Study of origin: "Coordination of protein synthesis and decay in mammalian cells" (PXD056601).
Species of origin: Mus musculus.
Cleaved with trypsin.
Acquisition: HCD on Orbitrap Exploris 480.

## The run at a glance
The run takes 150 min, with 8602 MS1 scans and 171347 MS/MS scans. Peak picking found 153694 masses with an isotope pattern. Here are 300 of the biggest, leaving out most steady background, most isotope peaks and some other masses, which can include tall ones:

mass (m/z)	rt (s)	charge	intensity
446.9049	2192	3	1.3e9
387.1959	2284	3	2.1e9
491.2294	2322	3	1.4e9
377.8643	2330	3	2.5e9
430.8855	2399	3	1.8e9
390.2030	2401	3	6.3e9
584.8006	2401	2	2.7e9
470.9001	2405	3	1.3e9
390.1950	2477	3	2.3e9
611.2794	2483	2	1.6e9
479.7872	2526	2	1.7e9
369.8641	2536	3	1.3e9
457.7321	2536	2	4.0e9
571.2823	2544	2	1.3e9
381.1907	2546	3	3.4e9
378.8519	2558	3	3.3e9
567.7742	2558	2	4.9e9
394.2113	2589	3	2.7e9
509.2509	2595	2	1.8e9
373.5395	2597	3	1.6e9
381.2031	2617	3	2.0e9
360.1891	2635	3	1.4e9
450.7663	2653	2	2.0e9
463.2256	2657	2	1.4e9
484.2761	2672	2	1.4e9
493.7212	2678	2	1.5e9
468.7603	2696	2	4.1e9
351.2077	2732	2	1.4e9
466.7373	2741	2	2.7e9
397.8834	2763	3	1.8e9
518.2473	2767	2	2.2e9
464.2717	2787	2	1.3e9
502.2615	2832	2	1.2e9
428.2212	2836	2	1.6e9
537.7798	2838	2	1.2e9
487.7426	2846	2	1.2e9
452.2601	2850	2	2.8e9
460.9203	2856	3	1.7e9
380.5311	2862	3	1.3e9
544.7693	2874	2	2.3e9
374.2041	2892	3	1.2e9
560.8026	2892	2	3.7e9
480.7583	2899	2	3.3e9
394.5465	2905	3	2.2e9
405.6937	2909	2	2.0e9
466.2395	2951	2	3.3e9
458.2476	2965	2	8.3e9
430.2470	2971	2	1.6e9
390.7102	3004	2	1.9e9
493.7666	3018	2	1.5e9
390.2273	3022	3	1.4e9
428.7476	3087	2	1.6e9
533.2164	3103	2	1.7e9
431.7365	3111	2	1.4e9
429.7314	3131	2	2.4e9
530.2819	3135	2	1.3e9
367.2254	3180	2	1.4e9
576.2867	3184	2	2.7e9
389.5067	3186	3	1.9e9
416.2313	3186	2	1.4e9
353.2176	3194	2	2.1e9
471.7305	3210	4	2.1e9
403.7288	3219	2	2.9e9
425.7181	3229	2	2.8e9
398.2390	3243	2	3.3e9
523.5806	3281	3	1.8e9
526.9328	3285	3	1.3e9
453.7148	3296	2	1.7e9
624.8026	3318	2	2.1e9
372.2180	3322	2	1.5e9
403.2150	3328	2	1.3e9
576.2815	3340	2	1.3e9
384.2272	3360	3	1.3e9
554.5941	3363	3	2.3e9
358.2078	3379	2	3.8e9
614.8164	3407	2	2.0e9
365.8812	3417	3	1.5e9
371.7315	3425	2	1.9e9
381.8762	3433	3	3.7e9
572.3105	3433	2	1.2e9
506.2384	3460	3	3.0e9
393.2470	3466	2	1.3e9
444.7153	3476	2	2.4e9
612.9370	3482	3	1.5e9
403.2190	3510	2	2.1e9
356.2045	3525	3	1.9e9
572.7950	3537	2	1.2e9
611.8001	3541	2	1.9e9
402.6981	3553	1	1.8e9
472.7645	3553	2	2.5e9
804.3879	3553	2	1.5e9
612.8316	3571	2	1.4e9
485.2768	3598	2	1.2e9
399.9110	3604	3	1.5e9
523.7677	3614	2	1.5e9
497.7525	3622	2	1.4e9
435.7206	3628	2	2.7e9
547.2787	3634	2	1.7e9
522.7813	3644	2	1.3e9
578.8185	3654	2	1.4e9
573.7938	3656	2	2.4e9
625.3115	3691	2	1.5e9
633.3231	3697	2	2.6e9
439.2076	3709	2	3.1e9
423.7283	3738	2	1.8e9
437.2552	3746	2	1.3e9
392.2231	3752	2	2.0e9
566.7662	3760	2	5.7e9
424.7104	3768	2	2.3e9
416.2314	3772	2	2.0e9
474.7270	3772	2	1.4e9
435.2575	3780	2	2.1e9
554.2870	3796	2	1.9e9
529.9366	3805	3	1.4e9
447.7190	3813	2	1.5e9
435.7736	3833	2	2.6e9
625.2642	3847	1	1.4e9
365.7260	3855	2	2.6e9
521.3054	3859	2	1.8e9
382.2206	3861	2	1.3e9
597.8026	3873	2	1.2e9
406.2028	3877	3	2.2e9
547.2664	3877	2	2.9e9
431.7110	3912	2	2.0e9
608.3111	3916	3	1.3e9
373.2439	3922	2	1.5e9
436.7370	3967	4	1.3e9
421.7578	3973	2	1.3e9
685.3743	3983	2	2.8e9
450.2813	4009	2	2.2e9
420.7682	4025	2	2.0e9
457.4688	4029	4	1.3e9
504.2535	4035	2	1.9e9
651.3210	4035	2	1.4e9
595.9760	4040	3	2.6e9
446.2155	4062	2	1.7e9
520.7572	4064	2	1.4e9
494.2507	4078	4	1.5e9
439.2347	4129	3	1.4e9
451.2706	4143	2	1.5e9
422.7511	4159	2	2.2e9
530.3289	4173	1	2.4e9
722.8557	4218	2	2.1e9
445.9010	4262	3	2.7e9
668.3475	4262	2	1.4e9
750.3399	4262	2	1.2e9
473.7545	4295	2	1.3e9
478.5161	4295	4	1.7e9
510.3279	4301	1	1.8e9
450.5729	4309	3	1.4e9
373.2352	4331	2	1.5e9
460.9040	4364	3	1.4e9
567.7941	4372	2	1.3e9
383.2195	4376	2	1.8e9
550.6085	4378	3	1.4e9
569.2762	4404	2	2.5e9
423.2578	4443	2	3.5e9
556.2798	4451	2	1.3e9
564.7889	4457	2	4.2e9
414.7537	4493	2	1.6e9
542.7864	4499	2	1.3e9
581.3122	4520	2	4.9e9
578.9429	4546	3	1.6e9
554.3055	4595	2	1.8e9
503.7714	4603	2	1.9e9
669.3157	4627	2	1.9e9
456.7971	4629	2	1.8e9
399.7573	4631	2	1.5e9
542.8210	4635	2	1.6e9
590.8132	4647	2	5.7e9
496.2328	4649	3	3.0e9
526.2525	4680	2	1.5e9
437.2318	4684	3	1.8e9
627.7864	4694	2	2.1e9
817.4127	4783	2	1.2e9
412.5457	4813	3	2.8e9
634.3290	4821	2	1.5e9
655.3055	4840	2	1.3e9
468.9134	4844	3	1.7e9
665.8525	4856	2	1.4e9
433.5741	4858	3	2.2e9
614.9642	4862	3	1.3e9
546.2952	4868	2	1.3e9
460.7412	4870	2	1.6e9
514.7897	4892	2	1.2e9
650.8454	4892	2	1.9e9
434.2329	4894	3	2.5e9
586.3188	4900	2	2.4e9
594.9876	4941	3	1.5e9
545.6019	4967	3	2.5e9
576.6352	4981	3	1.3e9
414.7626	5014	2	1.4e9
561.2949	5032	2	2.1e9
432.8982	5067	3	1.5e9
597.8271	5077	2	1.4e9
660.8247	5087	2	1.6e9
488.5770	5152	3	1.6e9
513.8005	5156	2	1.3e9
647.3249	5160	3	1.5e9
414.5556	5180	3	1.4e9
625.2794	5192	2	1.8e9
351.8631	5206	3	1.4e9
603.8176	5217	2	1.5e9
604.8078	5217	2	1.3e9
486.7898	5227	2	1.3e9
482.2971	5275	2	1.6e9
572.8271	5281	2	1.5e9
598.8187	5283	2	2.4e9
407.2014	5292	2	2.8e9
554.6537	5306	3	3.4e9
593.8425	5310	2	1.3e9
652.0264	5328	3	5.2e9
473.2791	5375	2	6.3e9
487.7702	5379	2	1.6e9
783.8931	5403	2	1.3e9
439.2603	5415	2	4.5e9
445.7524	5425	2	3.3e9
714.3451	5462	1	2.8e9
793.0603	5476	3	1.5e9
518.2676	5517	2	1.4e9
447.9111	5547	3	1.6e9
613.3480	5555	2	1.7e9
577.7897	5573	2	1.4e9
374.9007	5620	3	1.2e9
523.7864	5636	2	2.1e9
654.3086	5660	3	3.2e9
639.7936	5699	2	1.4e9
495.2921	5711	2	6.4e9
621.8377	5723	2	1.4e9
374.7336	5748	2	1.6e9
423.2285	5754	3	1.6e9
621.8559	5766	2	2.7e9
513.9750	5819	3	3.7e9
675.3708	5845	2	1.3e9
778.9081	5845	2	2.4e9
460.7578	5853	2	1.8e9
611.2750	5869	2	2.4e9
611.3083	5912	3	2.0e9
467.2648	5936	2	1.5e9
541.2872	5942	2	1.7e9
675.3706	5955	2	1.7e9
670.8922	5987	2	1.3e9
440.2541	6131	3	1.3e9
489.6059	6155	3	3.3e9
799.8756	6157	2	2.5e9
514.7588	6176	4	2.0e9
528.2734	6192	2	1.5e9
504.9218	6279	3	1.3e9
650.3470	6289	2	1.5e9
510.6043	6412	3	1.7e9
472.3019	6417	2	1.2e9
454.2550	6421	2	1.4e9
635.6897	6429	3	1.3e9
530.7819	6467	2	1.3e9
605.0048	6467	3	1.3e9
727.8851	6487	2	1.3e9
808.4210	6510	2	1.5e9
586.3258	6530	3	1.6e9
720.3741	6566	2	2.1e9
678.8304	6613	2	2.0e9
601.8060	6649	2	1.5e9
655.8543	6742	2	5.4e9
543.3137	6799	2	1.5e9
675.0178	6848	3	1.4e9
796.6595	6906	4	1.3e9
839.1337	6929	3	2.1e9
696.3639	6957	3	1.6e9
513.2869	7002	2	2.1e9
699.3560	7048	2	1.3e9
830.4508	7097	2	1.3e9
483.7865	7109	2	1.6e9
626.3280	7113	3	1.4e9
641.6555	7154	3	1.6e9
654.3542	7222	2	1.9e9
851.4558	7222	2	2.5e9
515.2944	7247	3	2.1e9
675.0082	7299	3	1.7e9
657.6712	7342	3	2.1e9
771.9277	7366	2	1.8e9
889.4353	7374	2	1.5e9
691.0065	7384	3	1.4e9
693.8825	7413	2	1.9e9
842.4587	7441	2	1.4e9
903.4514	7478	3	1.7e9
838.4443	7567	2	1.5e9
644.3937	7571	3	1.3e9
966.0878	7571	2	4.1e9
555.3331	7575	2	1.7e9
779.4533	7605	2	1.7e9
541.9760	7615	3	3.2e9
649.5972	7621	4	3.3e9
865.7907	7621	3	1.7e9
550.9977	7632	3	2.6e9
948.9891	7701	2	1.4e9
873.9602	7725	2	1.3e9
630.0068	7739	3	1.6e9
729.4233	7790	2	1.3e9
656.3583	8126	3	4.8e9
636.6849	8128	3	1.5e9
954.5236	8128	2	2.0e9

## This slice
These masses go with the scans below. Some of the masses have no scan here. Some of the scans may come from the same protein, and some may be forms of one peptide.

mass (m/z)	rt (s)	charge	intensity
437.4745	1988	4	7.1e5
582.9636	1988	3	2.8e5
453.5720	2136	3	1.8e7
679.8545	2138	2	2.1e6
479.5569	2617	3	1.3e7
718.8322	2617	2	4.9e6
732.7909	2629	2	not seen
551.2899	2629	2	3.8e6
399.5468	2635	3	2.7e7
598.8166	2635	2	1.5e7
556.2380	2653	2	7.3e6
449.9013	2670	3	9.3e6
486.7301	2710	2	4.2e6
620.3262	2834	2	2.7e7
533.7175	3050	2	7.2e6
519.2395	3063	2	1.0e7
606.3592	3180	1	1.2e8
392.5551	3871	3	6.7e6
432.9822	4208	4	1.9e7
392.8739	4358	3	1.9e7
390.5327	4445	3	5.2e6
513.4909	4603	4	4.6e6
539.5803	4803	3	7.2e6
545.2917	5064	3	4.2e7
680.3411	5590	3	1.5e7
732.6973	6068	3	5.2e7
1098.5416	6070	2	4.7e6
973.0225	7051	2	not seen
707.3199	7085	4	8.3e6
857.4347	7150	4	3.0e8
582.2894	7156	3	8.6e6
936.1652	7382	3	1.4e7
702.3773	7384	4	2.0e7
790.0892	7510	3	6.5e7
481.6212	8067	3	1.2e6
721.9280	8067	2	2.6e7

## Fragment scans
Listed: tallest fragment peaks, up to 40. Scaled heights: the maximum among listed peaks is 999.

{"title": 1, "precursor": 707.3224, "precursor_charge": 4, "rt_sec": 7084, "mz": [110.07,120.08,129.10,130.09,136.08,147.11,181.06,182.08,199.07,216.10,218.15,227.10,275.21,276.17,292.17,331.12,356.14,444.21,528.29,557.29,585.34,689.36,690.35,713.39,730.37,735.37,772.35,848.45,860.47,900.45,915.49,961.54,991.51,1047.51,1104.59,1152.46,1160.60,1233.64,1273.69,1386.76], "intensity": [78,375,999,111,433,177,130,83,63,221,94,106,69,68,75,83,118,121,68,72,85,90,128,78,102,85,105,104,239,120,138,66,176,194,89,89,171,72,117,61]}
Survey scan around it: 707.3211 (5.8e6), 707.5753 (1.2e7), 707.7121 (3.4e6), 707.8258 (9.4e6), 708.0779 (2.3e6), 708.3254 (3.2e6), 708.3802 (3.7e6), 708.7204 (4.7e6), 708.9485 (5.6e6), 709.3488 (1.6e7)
Matched peaks: 147.11 y1 +K; 275.21 y2 +K; 585.34 y4 +YF; 713.39 y5 +Q; 860.47 y6 +F; 991.51 y7 +M; 1104.59 y8 +L; 1233.64 y9 +E; 730.37 y11^2 +PE; 216.10 b2 +SQ; 129.10 y1-18; 130.09 y1-17; 199.07 b2-17; 356.14 int. PEE; 120.08 imm. F; 136.08 imm. Y
Top candidate: SQGC[Carbamidomethyl]NDEYKLGDPEELMFQYFKK
Conf.: probable
Source protein: N-alpha-acetyltransferase 25, NatB auxiliary subunit (Naa25, Q8BWZ3)
Probably co-isolated: YKDTNLLILFKEDYFAK/3 at m/z 707.71, with 218.15 y2; 292.17 b2; 735.37 b6; 772.35 y6; 848.45 b7; 900.45 y7; 961.54 b8; 1047.51 y8; 1160.60 y9; 1273.69 y10; 1386.76 y11

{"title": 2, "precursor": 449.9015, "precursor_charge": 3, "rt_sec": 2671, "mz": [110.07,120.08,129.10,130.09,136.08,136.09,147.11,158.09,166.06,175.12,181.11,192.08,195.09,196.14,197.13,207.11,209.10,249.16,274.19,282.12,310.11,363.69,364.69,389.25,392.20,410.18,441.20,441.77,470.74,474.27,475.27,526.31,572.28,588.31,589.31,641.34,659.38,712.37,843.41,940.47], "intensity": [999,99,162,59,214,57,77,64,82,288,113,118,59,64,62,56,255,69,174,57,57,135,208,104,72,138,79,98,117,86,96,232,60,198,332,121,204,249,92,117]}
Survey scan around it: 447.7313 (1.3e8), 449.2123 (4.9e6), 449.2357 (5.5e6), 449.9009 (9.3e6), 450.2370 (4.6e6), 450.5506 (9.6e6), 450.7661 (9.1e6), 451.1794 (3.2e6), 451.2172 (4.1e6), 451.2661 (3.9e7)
Matched peaks: 175.12 y1 +R; 274.19 y2 +V; 158.09 y1-17; 207.11 a2; 110.07 imm. H; 120.08 imm. F
Top candidate: SFHHVTHDLVR
Conf.: possible
Source protein: Transformation/transcription domain-associated protein (Trrap, A0A1D5RLL4), if the peptide is right
Probably co-isolated: AHSNPMADHTLR/3 at m/z 450.55, with 209.10 b2; 389.25 y3; 410.18 b4; 526.31 y4; 641.34 y5; 712.37 y6; 843.41 y7; 940.47 y8

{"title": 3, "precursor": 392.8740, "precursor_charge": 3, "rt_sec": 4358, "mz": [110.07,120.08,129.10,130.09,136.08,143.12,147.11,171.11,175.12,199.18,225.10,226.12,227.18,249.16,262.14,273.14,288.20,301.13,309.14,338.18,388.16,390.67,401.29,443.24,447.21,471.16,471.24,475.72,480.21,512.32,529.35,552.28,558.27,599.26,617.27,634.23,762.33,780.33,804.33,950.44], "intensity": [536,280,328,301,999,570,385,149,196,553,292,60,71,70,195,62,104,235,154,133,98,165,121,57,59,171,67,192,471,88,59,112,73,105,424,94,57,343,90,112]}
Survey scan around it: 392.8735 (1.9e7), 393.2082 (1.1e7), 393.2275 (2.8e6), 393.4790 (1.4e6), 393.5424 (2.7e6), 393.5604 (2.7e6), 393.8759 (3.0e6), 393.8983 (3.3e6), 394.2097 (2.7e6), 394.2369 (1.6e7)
Matched peaks: 147.11 y1 +K; 262.14 y2 +D; 480.21 y4 +SM; 617.27 y5 +H; 309.14 y5^2; 780.33 y6 +Y; 390.67 y6^2; 447.21 y7^2 +L; 950.44 y8 +G; 475.72 y8^2; 227.18 b2 +LL; 129.10 y1-18; 130.09 y1-17; 599.26 y5-18; 762.33 y6-18; 199.18 a2; 143.12 int. LG-28; 171.11 int. LG; 273.14 int. YH-28; 301.13 int. YH; 388.16 int. YHS; 471.16 int. HSMD; 110.07 imm. H; 136.08 imm. Y
Top candidate: LLGLYHSMDK
Conf.: confident
Source protein: N-alpha-acetyltransferase 25, NatB auxiliary subunit (Naa25, Q8BWZ3)
Probably co-isolated: SHLVDPQILR/3 at m/z 393.23, with 175.12 y1; 225.10 b2; 288.20 y2; 338.18 b3; 401.29 y3; 529.35 y4; 552.28 b5

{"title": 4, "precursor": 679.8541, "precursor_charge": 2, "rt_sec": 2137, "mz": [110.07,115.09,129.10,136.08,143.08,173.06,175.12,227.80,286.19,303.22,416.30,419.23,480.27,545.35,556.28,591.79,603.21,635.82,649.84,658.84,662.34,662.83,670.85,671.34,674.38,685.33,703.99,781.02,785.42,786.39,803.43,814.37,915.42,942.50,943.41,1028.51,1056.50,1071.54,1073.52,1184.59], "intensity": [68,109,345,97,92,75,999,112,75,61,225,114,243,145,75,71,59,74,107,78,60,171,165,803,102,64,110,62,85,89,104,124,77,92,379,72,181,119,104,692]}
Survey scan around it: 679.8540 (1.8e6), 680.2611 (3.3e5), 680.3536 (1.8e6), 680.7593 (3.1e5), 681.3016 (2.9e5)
Matched peaks: 175.12 y1 +R; 303.22 y2 +K; 416.30 y3 +L; 674.38 y5 +EE; 803.43 y6 +E; 480.27 y7^2 +R; 143.08 b2 +AA; 556.28 b5 +QER; 685.33 b6 +E; 814.37 b7 +E; 943.41 b8 +E; 1056.50 b9 +L; 1184.59 b10 +K; 286.19 y2-17; 785.42 y6-18; 786.39 y6-17; 942.50 y7-17; 1071.54 y8-17; 635.82 y10-17^2; 115.09 a2; 915.42 a8; 1028.51 a9; 670.85 precursor-18^2; 671.34 precursor-17^2
Top candidate: AAQEREEELKR
Conf.: confident
Source protein: PALM2-AKAP2 fusion protein (Pakap, O54931)

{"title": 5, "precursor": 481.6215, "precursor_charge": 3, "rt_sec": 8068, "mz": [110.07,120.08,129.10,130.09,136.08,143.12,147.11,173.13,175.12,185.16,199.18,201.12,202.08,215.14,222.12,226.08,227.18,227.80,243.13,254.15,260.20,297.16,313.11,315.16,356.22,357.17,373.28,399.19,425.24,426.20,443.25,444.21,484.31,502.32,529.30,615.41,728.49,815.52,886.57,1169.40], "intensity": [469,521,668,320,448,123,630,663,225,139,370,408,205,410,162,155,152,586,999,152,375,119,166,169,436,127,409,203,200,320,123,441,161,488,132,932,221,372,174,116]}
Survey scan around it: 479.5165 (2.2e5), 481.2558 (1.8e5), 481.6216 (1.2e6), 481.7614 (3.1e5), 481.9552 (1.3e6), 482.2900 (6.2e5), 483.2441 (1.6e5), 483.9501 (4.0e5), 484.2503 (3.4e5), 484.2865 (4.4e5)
Matched peaks: 147.11 y1 +K; 260.20 y2 +L; 373.28 y3 +L; 502.32 y4 +E; 615.41 y5 +L; 728.49 y6 +L; 815.52 y7 +S; 886.57 y8 +A; 243.13 b2 +IE; 357.17 b3 +N; 444.21 b4 +S; 129.10 y1-18; 130.09 y1-17; 484.31 y4-18; 426.20 b4-18; 215.14 a2; 173.13 int. SL-28; 199.18 int. LL-28; 201.12 int. SL; 202.08 int. NS; 227.18 int. LL; 297.16 int. NSL-18; 315.16 int. NSL; 356.22 int. LLE; 443.25 int. SLLE
Top candidate: IENSLASLLELLK
Conf.: confident
Source protein: N-alpha-acetyltransferase 25, NatB auxiliary subunit (Naa25, Q8BWZ3)

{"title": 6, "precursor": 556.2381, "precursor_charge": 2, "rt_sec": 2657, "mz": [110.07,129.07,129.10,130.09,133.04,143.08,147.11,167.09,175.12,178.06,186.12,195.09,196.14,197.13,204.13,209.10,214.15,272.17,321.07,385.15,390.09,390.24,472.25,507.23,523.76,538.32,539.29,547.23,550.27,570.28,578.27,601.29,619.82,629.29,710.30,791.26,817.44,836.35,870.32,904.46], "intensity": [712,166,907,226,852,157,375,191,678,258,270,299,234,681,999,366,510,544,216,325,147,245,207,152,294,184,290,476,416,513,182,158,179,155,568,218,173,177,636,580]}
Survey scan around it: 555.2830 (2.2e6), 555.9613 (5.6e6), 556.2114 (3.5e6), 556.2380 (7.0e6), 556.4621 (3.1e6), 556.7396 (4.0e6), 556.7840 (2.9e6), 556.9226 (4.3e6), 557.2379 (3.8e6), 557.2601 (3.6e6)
Matched peaks: 147.11 y1 +K; 204.13 y2 +G; 390.24 y4 +SV; 550.27 y5 +C[Carbamidomethyl]; 710.30 y6 +C[Carbamidomethyl]; 870.32 y7 +C[Carbamidomethyl]; 129.10 y1-18; 130.09 y1-17; 186.12 y2-18; 385.15 b3-17; 791.26 b6-18; 214.15 a2; 547.23 precursor-18^2; 133.04 imm. C(cam)
Top candidate: QLC[Carbamidomethyl]C[Carbamidomethyl]C[Carbamidomethyl]SVGK
Conf.: confident
Source protein: Latent-transforming growth factor beta-binding protein 3 (Ltbp3, Q61810) (or a close relative)

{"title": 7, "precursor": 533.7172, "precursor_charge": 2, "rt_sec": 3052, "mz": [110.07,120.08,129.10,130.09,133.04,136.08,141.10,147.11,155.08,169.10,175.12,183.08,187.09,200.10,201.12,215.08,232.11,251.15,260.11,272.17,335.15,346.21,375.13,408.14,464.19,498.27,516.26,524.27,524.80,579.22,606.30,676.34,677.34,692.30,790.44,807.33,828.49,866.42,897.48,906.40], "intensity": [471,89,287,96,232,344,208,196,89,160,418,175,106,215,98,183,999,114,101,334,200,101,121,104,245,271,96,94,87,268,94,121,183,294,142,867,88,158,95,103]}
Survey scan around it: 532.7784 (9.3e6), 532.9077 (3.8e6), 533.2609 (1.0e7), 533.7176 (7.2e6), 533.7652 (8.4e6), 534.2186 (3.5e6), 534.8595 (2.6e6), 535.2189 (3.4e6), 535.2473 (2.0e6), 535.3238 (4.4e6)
Matched peaks: 175.12 y1 +R; 335.15 y2 +C[Carbamidomethyl]; 464.19 y3 +E; 579.22 y4 +D; 692.30 y5 +I; 807.33 y6 +D; 906.40 y7 +V; 260.11 b2 +C[Carbamidomethyl]V; 375.13 b3 +D; 133.04 a1; 232.11 a2
Top candidate: C[Carbamidomethyl]VDIDEC[Carbamidomethyl]R
Conf.: confident
Source protein: Latent-transforming growth factor beta-binding protein 3 (Ltbp3, Q61810) (or a close relative)

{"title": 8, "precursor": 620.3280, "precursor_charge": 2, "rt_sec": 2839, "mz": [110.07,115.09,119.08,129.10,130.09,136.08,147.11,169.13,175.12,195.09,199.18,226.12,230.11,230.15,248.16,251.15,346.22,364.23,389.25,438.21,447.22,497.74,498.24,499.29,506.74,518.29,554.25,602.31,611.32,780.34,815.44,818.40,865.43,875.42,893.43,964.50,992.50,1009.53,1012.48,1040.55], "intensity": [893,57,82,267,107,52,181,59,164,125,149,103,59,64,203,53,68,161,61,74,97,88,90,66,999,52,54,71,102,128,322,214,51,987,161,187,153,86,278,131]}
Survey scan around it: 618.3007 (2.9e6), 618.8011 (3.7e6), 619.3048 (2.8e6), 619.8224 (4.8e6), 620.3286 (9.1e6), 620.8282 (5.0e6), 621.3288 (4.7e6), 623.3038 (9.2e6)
Matched peaks: 147.11 y1 +K; 248.16 y2 +T; 554.25 b4; 780.34 b6 +PE; 893.43 b7 +L; 447.22 b7^2; 992.50 b8 +V; 129.10 y1-18; 130.09 y1-17; 230.15 y2-18; 875.42 b7-18; 438.21 b7-18^2; 865.43 a7; 964.50 a8; 611.32 precursor-18^2; 110.07 imm. H
Top candidate: EMHRPELVTK
Conf.: probable
Source protein: N-alpha-acetyltransferase 25, NatB auxiliary subunit (Naa25, Q8BWZ3)
Probably co-isolated: LIHGGNEETLR/2 at m/z 619.83, with 175.12 y1; 364.23 b3; 389.25 y3; 518.29 y4; 818.40 y7; 1012.48 y9

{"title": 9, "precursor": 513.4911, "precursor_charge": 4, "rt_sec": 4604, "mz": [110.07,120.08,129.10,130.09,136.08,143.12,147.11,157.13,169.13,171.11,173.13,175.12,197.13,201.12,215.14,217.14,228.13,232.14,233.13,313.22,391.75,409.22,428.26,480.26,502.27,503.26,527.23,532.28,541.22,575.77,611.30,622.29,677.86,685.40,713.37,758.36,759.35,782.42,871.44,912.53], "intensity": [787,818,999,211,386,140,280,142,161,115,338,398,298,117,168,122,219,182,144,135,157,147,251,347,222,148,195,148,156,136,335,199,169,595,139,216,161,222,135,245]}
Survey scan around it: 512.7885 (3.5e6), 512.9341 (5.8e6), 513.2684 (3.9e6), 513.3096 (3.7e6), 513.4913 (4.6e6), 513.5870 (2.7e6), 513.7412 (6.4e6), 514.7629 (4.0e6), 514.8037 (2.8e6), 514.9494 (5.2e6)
Matched peaks: 175.12 y1 +R; 409.22 y3 +YA; 480.26 y4 +A; 611.30 y5 +M; 758.36 y6 +F; 871.44 y7 +L; 197.13 b2 +VP; 169.13 a2; 110.07 imm. H; 120.08 imm. F; 136.08 imm. Y
Top candidate: VPNSEEYHSHLFMAYAR
Conf.: probable
Source protein: N-alpha-acetyltransferase 25, NatB auxiliary subunit (Naa25, Q8BWZ3)

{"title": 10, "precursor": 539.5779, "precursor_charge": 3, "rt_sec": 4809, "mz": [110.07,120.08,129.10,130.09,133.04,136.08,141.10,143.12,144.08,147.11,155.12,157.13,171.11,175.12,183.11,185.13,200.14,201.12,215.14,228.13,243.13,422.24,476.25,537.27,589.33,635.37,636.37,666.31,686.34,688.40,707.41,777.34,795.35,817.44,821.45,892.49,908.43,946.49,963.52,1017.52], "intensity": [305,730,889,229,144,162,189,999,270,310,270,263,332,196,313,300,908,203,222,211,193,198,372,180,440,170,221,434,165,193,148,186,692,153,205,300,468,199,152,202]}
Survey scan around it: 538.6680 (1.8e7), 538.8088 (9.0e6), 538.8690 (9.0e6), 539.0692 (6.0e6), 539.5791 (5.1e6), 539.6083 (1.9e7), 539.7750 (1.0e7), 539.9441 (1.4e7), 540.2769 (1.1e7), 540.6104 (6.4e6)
Matched peaks: none made
Top candidate: no reliable match
Some peaks fit a peptide that may have been co-isolated: GLLEEDFQK/2 at m/z 539.77, with 147.11 y1; 171.11 b2; 422.24 y3; 537.27 y4; 666.31 y5; 795.35 y6; 908.43 y7

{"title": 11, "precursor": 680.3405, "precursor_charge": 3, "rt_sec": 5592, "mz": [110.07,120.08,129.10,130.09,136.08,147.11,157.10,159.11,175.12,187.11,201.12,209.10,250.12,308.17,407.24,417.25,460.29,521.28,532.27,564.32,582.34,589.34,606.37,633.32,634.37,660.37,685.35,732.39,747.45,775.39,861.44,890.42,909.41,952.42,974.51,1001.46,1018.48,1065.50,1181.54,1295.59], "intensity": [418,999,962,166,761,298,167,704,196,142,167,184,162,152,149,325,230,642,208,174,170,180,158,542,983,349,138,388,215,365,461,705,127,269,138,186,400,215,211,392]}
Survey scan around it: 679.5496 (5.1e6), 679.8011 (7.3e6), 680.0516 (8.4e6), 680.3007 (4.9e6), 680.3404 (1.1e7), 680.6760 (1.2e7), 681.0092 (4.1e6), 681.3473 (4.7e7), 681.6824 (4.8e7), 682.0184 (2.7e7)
Matched peaks: 147.11 y1 +K; 417.25 y4 +GNV; 532.27 y5 +D; 633.32 y6 +T; 732.39 y7 +V; 974.51 y9 +LE; 157.10 b2 +GV; 952.42 b9; 1065.50 b10 +L; 130.09 y1-17; 129.10 a2; 120.08 imm. F
Top candidate: GVFSTC[Carbamidomethyl]KGDLLEVTDGNVK
Conf.: confident
Source protein: N-alpha-acetyltransferase 25, NatB auxiliary subunit (Naa25, Q8BWZ3)

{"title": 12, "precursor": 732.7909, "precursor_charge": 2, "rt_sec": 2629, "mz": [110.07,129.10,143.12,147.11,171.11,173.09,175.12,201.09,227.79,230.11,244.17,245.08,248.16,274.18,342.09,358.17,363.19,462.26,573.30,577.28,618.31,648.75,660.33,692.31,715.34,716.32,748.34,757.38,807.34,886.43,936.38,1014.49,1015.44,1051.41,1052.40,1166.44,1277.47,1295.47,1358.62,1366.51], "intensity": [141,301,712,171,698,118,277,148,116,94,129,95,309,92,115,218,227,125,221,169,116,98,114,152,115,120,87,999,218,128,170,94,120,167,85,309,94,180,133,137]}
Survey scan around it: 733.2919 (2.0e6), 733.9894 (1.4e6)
Matched peaks: none made
Top candidate: unidentified

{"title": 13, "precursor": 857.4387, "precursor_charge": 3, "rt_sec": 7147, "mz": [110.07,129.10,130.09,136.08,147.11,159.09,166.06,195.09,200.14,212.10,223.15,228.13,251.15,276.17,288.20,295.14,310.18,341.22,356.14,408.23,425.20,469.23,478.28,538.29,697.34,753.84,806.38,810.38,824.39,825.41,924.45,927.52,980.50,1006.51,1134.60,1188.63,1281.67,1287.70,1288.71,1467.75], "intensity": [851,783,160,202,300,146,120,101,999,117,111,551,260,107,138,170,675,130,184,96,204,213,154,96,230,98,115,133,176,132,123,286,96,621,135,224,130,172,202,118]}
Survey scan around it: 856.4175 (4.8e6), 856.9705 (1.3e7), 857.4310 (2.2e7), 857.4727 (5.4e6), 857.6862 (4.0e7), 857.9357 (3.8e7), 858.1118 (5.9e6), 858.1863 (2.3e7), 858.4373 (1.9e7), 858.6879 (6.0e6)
Matched peaks: none made
Top candidate: not identified
Some peaks fit a peptide that may have been co-isolated: NIIHGSDSVESAEKEIHLWFKPEELIDYK/4 at m/z 857.43, with 147.11 y1; 228.13 b2; 310.18 y2; 341.22 b3; 425.20 y3; 478.28 b4; 538.29 y4; 824.39 b8; 1006.51 y8; 1134.60 y9; 1281.67 y10; 1467.75 y11

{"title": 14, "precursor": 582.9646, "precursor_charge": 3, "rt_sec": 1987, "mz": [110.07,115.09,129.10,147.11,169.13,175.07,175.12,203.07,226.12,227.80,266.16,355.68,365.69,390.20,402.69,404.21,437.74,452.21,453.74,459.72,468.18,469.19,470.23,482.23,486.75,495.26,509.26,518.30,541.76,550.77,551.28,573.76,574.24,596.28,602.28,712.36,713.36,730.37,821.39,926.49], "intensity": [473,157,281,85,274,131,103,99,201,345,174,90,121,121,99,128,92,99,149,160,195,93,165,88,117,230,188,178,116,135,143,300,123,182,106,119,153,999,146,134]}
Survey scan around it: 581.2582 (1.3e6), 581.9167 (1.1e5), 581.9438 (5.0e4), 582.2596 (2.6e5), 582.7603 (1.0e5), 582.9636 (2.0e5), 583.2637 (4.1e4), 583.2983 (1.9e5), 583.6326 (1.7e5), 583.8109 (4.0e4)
Matched peaks: 147.11 y1 +K; 390.20 y3 +EN; 518.30 y4 +K; 730.37 y6 +PD; 365.69 y6^2; 926.49 y8 +PV; 203.07 b2 +DS; 468.18 b4 +QH; 596.28 b5 +K; 821.39 b7 +PQ; 459.72 b8^2 +P; 509.26 b9^2 +V; 129.10 y1-18; 712.36 y6-18; 713.36 y6-17; 402.69 b7-17^2; 175.07 a2; 226.12 int. PQ; 266.16 int. HK; 470.23 int. PDKE; 110.07 imm. H
Top candidate: DSQHKPQPVPDKENK
Conf.: confident
Source protein: Antiviral innate immune response receptor RIG-I (Rigi, Q6Q899)

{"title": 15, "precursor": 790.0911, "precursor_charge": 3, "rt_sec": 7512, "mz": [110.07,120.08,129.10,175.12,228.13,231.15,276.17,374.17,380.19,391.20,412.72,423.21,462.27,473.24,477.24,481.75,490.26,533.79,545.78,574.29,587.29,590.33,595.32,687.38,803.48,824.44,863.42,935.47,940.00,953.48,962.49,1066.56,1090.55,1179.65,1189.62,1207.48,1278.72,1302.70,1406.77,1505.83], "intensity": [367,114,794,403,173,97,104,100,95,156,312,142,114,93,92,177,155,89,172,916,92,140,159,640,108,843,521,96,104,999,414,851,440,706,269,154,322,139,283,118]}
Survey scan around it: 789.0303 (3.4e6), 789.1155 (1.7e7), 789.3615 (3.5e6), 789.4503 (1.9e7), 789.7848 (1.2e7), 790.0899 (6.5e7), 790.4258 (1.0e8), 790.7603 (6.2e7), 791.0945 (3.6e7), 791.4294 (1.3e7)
Matched peaks: 175.12 y1 +R; 574.29 y5; 687.38 y6 +I; 824.44 y7 +H; 412.72 y7^2; 953.48 y8 +E; 477.24 y8^2; 1066.56 y9 +I; 533.79 y9^2; 1179.65 y10 +L; 590.33 y10^2; 1278.72 y11 +V; 1406.77 y12 +Q; 1505.83 y13 +V; 940.00 y17^2; 276.17 b2 +KF; 391.20 b3 +D; 490.26 b4 +V; 863.42 b8; 962.49 b9 +V; 481.75 b9^2; 1090.55 b10 +Q; 545.78 b10^2; 1189.62 b11 +V; 595.32 b11^2; 1302.70 b12 +L; 935.47 y8-18; 374.17 b3-17; 473.24 b4-17; 423.21 b8-18^2; 462.27 a4; 228.13 int. VQ; 380.19 int. IEH; 110.07 imm. H; 120.08 imm. F
Top candidate: KFDVNTSAVQVLIEHIGNLDR
Conf.: confident
Source protein: Clathrin heavy chain 1 (Cltc, Q68FD5)

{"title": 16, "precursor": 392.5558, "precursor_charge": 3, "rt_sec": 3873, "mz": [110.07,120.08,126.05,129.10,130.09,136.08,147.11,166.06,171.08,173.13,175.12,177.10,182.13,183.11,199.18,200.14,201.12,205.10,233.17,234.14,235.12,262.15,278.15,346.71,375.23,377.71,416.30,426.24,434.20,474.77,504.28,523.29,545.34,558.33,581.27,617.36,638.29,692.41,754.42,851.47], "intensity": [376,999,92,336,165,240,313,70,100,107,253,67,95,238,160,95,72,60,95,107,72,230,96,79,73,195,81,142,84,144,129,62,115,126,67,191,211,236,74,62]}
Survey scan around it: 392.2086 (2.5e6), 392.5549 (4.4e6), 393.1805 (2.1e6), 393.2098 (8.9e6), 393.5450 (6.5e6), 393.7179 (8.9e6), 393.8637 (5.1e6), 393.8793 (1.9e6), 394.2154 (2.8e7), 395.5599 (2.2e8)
Matched peaks: 175.12 y1 +R; 262.15 y2 +S; 375.23 y3 +L; 504.28 y4 +E; 617.36 y5 +I; 754.42 y6 +H; 377.71 y6^2; 851.47 y7 +P; 426.24 y7^2; 474.77 y8^2 +P; 200.14 a2; 110.07 imm. H
Top candidate: QVPPHIELSR
Conf.: confident
Source protein: PALM2-AKAP2 fusion protein (Pakap, O54931)

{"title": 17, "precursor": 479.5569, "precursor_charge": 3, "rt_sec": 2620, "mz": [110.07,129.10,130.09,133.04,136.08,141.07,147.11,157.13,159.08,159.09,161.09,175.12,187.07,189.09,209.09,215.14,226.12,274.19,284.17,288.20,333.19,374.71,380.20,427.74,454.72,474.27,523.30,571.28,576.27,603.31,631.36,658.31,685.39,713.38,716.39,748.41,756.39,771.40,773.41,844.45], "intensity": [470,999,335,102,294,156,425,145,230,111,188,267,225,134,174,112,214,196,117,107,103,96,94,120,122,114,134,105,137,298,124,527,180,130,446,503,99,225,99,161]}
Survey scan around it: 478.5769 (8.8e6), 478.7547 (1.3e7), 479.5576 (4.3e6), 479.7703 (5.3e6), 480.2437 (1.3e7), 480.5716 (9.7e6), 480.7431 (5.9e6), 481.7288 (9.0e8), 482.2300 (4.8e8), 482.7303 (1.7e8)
Matched peaks: 175.12 y1 +R; 523.30 y4 +GYK; 748.41 y6 +PQ; 374.71 y6^2; 454.72 y7^2 +C[Carbamidomethyl]; 576.27 y10^2 +GAD; 187.07 b2 +GE; 159.08 a2; 133.04 imm. C(cam); 136.08 imm. Y
Top candidate: GEVGADC[Carbamidomethyl]PQGYKR
Conf.: confident
Source protein: Latent-transforming growth factor beta-binding protein 3 (Ltbp3, Q61810)

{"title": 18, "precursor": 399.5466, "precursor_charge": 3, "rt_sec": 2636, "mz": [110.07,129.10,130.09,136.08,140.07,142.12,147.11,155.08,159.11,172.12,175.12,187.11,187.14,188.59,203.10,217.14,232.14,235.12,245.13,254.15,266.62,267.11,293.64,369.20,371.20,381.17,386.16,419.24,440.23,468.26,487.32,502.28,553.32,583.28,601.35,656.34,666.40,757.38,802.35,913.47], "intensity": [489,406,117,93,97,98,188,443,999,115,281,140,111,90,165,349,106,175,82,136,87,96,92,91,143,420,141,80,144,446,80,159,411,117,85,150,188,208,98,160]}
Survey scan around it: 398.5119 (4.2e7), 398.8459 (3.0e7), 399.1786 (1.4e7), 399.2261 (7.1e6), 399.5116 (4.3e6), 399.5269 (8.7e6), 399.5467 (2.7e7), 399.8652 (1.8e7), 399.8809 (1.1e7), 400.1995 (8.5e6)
Matched peaks: 147.11 y1 +K; 371.20 y3 +HS; 468.26 y4 +P; 656.34 y6 +ST; 757.38 y7 +T; 913.47 y9 +GV; 187.11 b2 +SV; 129.10 y1-18; 130.09 y1-17; 159.11 a2; 254.15 int. VPG; 110.07 imm. H
Top candidate: SVPGVTSTPHSK
Conf.: confident
Source protein: PALM2-AKAP2 fusion protein (Pakap, O54931)

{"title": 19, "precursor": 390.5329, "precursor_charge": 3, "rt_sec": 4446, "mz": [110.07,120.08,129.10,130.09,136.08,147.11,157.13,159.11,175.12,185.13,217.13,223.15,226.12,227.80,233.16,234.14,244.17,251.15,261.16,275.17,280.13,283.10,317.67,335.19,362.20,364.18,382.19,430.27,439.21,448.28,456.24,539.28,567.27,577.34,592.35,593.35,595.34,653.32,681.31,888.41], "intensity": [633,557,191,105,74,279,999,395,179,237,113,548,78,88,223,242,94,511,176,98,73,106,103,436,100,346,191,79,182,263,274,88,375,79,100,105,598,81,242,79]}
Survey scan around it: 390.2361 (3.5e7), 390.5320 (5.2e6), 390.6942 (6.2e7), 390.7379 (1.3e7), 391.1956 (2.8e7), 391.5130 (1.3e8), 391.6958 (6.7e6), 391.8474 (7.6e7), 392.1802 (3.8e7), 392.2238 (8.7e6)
Matched peaks: 175.12 y1 +R; 888.41 y6; 185.13 b2 +LA; 157.13 a2; 110.07 imm. H; 120.08 imm. F
Top candidate: LAPFNEHWR
Conf.: possible
Not ruled out: KGMPPPSNWR (unlikely)
The fragments do not clearly separate these candidates.
Source protein: Carbohydrate sulfotransferase 12 (Chst12, Q99LL3), if the peptide is right

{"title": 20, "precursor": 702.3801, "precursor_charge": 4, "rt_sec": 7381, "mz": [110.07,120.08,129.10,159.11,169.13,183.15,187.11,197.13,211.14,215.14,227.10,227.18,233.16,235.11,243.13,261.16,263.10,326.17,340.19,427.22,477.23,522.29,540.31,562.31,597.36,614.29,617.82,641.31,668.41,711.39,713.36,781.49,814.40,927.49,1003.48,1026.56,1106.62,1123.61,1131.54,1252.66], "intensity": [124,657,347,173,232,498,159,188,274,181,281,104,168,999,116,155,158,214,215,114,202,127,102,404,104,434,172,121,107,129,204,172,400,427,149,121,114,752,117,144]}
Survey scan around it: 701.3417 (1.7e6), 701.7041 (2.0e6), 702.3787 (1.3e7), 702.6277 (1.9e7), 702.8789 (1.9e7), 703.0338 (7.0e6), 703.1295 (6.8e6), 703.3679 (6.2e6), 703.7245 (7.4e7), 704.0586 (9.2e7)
Matched peaks: 261.16 y2 +NK; 477.23 y4 +SE; 614.29 y5 +H; 713.36 y6 +V; 814.40 y7 +T; 927.49 y8 +L; 1026.56 y9 +V; 1123.61 y10 +P; 562.31 y10^2; 1252.66 y11 +E; 263.10 b2 +DF; 522.29 b9^2; 129.10 y1-18; 617.82 y11-18^2; 235.11 a2; 159.11 int. VS-28; 169.13 int. PV-28; 183.15 int. PL-28; 187.11 int. VS; 197.13 int. PV; 211.14 int. PL; 215.14 int. LT; 227.10 int. PE; 243.13 int. LE; 326.17 int. PEV; 340.19 int. PLE; 427.22 int. PLES; 641.31 int. PEVSVE; 110.07 imm. H; 120.08 imm. F
Top candidate: DFPLESIKLPEVSVEPVLTVHSENK
Conf.: probable
Source protein: Pinin (Pnn, O35691)

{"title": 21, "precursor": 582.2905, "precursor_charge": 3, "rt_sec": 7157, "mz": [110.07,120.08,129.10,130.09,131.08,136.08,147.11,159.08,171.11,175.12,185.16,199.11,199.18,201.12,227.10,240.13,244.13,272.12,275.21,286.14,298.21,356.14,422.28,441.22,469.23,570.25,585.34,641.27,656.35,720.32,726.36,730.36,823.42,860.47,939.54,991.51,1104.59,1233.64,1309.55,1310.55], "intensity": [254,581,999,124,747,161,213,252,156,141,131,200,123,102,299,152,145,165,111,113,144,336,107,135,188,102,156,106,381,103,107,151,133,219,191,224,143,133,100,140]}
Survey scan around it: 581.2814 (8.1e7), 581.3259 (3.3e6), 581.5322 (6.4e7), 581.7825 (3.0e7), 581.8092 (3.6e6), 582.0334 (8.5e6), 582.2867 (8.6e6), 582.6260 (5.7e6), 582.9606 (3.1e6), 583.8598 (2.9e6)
Relative to scan 1, this peptide measures about 1081.41 Da lighter. Shared peaks include that scan's y1, y2, y4, y6, y7, y8, y9 and y11^2.
Matched peaks: 147.11 y1 +K; 275.21 y2 +K; 422.28 y3 +F; 585.34 y4 +Y; 860.47 y6 +FQ; 991.51 y7 +M; 1104.59 y8 +L; 1233.64 y9 +E; 730.36 y11^2 +PE; 171.11 b2 +LG; 286.14 b3 +D; 641.27 b6 +PEE; 129.10 y1-18; 130.09 y1-17; 356.14 int. PEE; 469.23 int. PEEL; 120.08 imm. F; 136.08 imm. Y
Top candidate: LGDPEELMFQYFKK
Conf.: confident
Source protein: N-alpha-acetyltransferase 25, NatB auxiliary subunit (Naa25, Q8BWZ3)

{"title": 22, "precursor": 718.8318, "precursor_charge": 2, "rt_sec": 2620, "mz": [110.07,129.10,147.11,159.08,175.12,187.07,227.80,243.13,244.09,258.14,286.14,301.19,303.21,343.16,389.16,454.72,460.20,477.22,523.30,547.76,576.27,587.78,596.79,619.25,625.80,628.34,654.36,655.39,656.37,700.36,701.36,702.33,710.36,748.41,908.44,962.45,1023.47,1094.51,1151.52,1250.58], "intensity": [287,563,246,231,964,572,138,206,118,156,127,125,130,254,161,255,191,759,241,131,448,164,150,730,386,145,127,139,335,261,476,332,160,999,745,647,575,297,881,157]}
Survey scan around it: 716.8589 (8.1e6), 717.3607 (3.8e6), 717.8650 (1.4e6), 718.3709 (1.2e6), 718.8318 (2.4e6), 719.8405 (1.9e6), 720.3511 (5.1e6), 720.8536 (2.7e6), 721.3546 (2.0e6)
The same neutral mass as scan 17, at another charge and at about the same time. Recurring here: scan 17's b2, y1, y4, y6, y7^2 and y10^2.
Matched peaks: 175.12 y1 +R; 303.21 y2 +K; 523.30 y4 +GY; 748.41 y6 +PQ; 908.44 y7 +C[Carbamidomethyl]; 454.72 y7^2; 1023.47 y8 +D; 1094.51 y9 +A; 547.76 y9^2; 1151.52 y10 +G; 576.27 y10^2; 1250.58 y11 +V; 625.80 y11^2; 187.07 b2 +GE; 286.14 b3 +V; 343.16 b4 +G; 159.08 a2; 258.14 a3; 244.09 int. GAD
Top candidate: GEVGADC[Carbamidomethyl]PQGYKR
Conf.: confident
Source protein: Latent-transforming growth factor beta-binding protein 3 (Ltbp3, Q61810)

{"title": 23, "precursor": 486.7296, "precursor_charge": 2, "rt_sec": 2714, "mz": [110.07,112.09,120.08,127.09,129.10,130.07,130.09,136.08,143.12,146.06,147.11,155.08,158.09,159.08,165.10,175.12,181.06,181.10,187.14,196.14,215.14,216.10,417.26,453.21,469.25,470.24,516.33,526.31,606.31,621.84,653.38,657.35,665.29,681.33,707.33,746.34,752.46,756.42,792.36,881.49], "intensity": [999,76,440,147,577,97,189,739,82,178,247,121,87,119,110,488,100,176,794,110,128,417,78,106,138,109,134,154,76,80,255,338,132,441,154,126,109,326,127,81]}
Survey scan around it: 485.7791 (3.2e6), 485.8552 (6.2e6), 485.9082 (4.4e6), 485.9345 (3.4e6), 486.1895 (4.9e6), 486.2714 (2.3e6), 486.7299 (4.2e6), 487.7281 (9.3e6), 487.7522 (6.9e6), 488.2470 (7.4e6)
Matched peaks: 175.12 y1 +R; 681.33 y6; 158.09 y1-17; 792.36 y7-17; 112.09 imm. R-17; 120.08 imm. F; 136.08 imm. Y
Top candidate: YQGTSNFR
Conf.: probable
Source protein: Protein MIS12 homolog (Mis12, Q9CY25)
Probably co-isolated: TLTGTTEVHVNKR/3 at m/z 485.93, with 215.14 b2; 417.26 y3; 516.33 y4; 653.38 y5; 752.46 y6; 881.49 y7

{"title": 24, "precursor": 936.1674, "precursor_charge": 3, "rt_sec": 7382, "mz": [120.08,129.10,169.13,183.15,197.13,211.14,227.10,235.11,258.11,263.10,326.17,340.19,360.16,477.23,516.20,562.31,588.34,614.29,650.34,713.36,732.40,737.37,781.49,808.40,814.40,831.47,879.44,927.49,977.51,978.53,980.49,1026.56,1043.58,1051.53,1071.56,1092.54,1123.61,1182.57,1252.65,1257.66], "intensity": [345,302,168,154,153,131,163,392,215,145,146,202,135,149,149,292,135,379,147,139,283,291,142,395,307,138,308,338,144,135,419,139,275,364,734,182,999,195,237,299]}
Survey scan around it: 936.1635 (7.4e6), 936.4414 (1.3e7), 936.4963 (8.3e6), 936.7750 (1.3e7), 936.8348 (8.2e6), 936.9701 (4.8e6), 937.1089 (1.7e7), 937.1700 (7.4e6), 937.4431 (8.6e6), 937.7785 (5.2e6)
Same neutral mass as scan 20, in a different charge state and at about the same time. Shared peaks include that scan's y5, y6, y7, y8, y9, y10, y10^2 and y11.
Matched peaks: 477.23 y4; 614.29 y5 +H; 713.36 y6 +V; 814.40 y7 +T; 927.49 y8 +L; 1026.56 y9 +V; 1123.61 y10 +P; 562.31 y10^2; 1252.65 y11 +E; 263.10 b2 +DF; 360.16 b3 +P; 1043.58 b9; 129.10 y1-18; 235.11 a2; 169.13 int. PV-28; 183.15 int. PL-28; 197.13 int. PV; 211.14 int. PL; 227.10 int. PE; 326.17 int. PEV; 340.19 int. PLE; 120.08 imm. F
Top candidate: DFPLESIKLPEVSVEPVLTVHSENK
Conf.: probable
Source protein: Pinin (Pnn, O35691)
Probably co-isolated: EKLC[Carbamidomethyl]YVALDFEQEMATAASSSSLEK/3 at m/z 936.44, with 650.34 y6; 737.37 y7; 808.40 y8; 879.44 y9; 977.51 b8; 980.49 y10; 1051.53 y11; 1092.54 b9; 1182.57 y12

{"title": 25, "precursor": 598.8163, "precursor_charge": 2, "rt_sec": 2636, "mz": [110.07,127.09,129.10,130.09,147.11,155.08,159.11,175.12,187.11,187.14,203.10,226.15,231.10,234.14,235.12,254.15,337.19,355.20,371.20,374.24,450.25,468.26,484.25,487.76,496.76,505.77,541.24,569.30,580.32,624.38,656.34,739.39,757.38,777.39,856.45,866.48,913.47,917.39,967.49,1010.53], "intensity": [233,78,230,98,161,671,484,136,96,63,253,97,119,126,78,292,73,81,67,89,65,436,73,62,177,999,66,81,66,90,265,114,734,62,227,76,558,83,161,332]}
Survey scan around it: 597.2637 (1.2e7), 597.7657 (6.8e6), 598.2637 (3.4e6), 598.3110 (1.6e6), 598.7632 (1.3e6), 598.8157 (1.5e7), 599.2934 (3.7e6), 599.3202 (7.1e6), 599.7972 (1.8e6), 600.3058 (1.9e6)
The same neutral mass as scan 18, in a different charge state and at about the same time. Recurring here: scan 18's b2, y1, y3, y4, y6, y7 and y9.
Matched peaks: 147.11 y1 +K; 234.14 y2 +S; 371.20 y3 +H; 468.26 y4 +P; 569.30 y5 +T; 656.34 y6 +S; 757.38 y7 +T; 856.45 y8 +V; 913.47 y9 +G; 1010.53 y10 +P; 505.77 y10^2; 187.11 b2 +SV; 129.10 y1-18; 130.09 y1-17; 450.25 y4-18; 496.76 y10-18^2; 159.11 a2; 127.09 int. PG-28; 155.08 int. PG; 235.12 int. PH; 254.15 int. VPG; 355.20 int. PGVT; 110.07 imm. H
Top candidate: SVPGVTSTPHSK
Conf.: confident
Source protein: PALM2-AKAP2 fusion protein (Pakap, O54931)

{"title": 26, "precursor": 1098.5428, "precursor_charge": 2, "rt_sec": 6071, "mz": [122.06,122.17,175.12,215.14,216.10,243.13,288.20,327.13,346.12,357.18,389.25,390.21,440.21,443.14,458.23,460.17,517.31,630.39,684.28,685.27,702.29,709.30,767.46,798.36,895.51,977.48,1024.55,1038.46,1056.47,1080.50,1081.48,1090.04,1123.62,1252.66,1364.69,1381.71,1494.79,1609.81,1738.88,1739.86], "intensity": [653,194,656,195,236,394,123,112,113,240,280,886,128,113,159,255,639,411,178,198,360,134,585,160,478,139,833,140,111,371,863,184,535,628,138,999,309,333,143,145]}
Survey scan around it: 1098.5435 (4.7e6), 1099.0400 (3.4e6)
Matched peaks: 175.12 y1 +R; 288.20 y2 +I; 389.25 y3 +T; 517.31 y4 +Q; 630.39 y5 +I; 767.46 y6 +H; 895.51 y7 +Q; 1024.55 y8 +E; 1123.62 y9 +V; 1252.66 y10 +E; 1381.71 y11 +E; 1494.79 y12 +I; 1609.81 y13 +D; 977.48 y16^2 +NTE; 243.13 b2 +LE; 357.18 b3 +N; 458.23 b4 +T; 702.29 b6 +ED; 1364.69 y11-17; 440.21 b4-18; 684.28 b6-18; 685.27 b6-17; 798.36 b7-17; 215.14 a2; 1090.04 precursor-17^2; 216.10 int. NT; 346.12 int. TED; 460.17 int. NTED
Top candidate: LENTEDIEEVEQHIQTIR
Conf.: confident
Source protein: Lysosomal cobalamin transport escort protein LMBD1 (Lmbrd1, Q8K0B2)

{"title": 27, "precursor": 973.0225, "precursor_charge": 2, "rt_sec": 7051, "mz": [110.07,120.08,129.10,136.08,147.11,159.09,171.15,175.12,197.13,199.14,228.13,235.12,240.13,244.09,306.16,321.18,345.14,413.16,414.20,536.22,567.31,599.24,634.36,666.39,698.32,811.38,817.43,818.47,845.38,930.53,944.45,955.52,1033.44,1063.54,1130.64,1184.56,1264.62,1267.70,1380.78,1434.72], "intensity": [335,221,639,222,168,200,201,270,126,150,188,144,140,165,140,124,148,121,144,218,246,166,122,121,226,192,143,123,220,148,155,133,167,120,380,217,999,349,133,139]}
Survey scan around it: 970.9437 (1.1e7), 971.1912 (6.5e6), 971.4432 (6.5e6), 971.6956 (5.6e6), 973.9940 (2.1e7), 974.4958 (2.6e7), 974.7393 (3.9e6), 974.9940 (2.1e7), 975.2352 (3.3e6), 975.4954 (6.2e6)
Matched peaks: 175.12 y1 +R; 930.53 y8; 1130.64 y10 +SL; 1267.70 y11 +H; 634.36 y11^2; 1380.78 y12 +L; 228.13 b2 +VQ; 110.07 imm. H; 136.08 imm. Y
Top candidate: VQSSYLHSLLETGELLR
Conf.: probable
Source protein: N-alpha-acetyltransferase 25, NatB auxiliary subunit (Naa25, Q8BWZ3)

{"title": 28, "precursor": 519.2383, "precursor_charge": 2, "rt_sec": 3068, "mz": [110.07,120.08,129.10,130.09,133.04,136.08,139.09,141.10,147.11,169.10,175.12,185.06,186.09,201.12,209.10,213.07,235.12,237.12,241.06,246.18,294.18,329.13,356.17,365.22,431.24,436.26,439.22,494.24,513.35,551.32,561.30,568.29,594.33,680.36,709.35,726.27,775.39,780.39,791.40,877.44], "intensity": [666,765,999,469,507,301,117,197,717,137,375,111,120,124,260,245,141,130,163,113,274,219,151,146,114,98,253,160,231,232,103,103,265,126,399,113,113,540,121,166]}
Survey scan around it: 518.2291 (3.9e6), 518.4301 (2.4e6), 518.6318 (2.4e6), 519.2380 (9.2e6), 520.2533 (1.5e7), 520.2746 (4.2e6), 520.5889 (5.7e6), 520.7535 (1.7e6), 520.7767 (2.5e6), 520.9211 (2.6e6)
Matched peaks: 147.11 y1 +K; 294.18 y2 +F; 365.22 y3 +A; 436.26 y4 +A; 594.33 y6 +GT; 709.35 y7 +D; 780.39 y8 +A; 877.44 y9 +P; 439.22 y9^2; 329.13 b3 +C[Carbamidomethyl]PA; 129.10 y1-18; 130.09 y1-17; 133.04 a1; 141.10 int. PA-28; 169.10 int. PA; 120.08 imm. F
Top candidate: C[Carbamidomethyl]PADGTAAFK
Conf.: confident
Source protein: Latent-transforming growth factor beta-binding protein 3 (Ltbp3, Q61810)

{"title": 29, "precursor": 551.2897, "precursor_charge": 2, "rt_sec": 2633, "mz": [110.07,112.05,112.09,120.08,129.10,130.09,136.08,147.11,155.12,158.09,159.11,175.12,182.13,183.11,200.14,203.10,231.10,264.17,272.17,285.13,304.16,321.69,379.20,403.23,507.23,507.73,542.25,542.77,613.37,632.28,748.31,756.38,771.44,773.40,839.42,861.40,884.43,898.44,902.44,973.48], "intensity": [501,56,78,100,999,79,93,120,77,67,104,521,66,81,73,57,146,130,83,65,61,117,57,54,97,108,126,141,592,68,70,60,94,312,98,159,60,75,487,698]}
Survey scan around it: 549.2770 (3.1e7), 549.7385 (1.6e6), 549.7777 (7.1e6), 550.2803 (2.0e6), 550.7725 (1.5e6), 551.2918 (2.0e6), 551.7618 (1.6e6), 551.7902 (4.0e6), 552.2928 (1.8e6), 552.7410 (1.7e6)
Matched peaks: 175.12 y1 +R; 304.16 y2 +E; 403.23 y3 +V; 613.37 y5 +PI; 773.40 y6 +C[Carbamidomethyl]; 902.44 y7 +Q[Deamidated]; 973.48 y8 +A; 200.14 b2 +KA; 158.09 y1-17; 884.43 y7-18; 182.13 b2-18; 183.11 b2-17; 112.09 imm. R-17
Top candidate: KAQ[Deamidated]C[Carbamidomethyl]PIVER
Conf.: confident
Source protein: Small ribosomal subunit protein uS7 (Rps5, P97461)

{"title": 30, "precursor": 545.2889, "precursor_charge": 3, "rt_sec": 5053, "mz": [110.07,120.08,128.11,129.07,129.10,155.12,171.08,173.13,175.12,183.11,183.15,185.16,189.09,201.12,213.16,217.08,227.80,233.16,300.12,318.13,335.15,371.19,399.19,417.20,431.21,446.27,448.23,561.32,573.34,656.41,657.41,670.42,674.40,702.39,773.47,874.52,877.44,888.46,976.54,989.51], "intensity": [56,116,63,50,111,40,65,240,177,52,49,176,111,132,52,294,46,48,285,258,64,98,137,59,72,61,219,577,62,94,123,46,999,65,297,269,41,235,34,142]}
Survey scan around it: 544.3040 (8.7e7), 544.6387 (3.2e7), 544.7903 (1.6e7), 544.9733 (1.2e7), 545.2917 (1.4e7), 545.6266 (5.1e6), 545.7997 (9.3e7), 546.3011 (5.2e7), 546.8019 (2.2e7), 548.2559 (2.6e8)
Matched peaks: none made
Top candidate: no peptide assigned
Some peaks fit a peptide that may have been co-isolated: TDTVIILC[Carbamidomethyl]R/2 at m/z 545.80, with 175.12 y1; 217.08 b2; 318.13 b3; 335.15 y2; 417.20 b4; 448.23 y3; 561.32 y4; 674.40 y5; 773.47 y6; 874.52 y7

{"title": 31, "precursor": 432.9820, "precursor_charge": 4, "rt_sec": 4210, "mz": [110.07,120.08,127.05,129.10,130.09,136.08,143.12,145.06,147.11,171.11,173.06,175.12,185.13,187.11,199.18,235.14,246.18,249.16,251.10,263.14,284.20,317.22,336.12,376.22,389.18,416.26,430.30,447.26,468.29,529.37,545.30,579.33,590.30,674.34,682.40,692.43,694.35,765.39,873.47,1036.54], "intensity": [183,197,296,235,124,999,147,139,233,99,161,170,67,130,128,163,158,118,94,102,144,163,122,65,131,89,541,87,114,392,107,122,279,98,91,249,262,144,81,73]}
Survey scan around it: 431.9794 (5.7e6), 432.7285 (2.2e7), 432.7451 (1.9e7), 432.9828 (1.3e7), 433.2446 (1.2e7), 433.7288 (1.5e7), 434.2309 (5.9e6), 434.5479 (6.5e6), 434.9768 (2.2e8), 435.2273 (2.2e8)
Matched peaks: none made
Top candidate: not identified

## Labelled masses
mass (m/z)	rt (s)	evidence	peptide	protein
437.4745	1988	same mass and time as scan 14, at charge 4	DSQHKPQPVPDKENK	Rigi
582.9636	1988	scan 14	DSQHKPQPVPDKENK	Rigi
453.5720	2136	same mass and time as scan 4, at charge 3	AAQEREEELKR	Pakap
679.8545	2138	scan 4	AAQEREEELKR	Pakap
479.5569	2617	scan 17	GEVGADC[Carbamidomethyl]PQGYKR	Ltbp3
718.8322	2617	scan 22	GEVGADC[Carbamidomethyl]PQGYKR	Ltbp3
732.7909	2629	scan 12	unassigned	-
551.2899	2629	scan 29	KAQ[Deamidated]C[Carbamidomethyl]PIVER	Rps5
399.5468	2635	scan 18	SVPGVTSTPHSK	Pakap
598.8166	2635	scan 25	SVPGVTSTPHSK	Pakap
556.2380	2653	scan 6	QLC[Carbamidomethyl]C[Carbamidomethyl]C[Carbamidomethyl]SVGK	Ltbp3 (or a close relative)
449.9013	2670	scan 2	SFHHVTHDLVR (uncertain)	Trrap, if the peptide is right
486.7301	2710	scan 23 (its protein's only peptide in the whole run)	YQGTSNFR	Mis12 (rests on one peptide)
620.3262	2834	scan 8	EMHRPELVTK	Naa25
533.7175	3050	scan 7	C[Carbamidomethyl]VDIDEC[Carbamidomethyl]R	Ltbp3 (or a close relative)
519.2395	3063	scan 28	C[Carbamidomethyl]PADGTAAFK	Ltbp3
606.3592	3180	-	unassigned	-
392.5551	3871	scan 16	QVPPHIELSR	Pakap
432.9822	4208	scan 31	unassigned	-
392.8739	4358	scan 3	LLGLYHSMDK	Naa25
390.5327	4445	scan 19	LAPFNEHWR (uncertain)	Chst12, if the peptide is right
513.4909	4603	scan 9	VPNSEEYHSHLFMAYAR	Naa25
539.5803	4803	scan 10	unassigned	-
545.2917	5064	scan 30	unassigned	-
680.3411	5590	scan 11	GVFSTC[Carbamidomethyl]KGDLLEVTDGNVK	Naa25
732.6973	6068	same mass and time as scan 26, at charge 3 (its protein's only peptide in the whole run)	LENTEDIEEVEQHIQTIR	Lmbrd1 (rests on one peptide)
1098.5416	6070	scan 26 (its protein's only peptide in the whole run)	LENTEDIEEVEQHIQTIR	Lmbrd1 (rests on one peptide)
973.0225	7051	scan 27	VQSSYLHSLLETGELLR	Naa25
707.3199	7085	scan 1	SQGC[Carbamidomethyl]NDEYKLGDPEELMFQYFKK	Naa25
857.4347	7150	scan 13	unassigned	-
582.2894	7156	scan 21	LGDPEELMFQYFKK	Naa25
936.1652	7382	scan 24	DFPLESIKLPEVSVEPVLTVHSENK	Pnn
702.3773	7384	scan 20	DFPLESIKLPEVSVEPVLTVHSENK	Pnn
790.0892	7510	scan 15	KFDVNTSAVQVLIEHIGNLDR	Cltc
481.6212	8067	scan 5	IENSLASLLELLK	Naa25
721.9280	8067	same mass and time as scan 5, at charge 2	IENSLASLLELLK	Naa25

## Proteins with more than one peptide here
- Scans 1, 3, 5, 8, 9, 11, 21 and 27: 8 peptides of N-alpha-acetyltransferase 25, NatB auxiliary subunit (Naa25, Q8BWZ3). These scans cover residues 91-100, 109-125, 336-358, 423-432, 801-832 and 945-961 of its 972 residues.
- Scans 4, 16, 18 and 25: 3 peptides of PALM2-AKAP2 fusion protein (Pakap, O54931). These scans cover residues 208-219, 306-315 and 944-954 of its 1089 residues.
- Scans 6, 7, 17, 22 and 28: 4 peptides of Latent-transforming growth factor beta-binding protein 3 (Ltbp3, Q61810). These scans cover residues 332-344, 423-431, 440-449 and 1202-1209 of its 1253 residues. 2 of the peptides could also come from a close relative.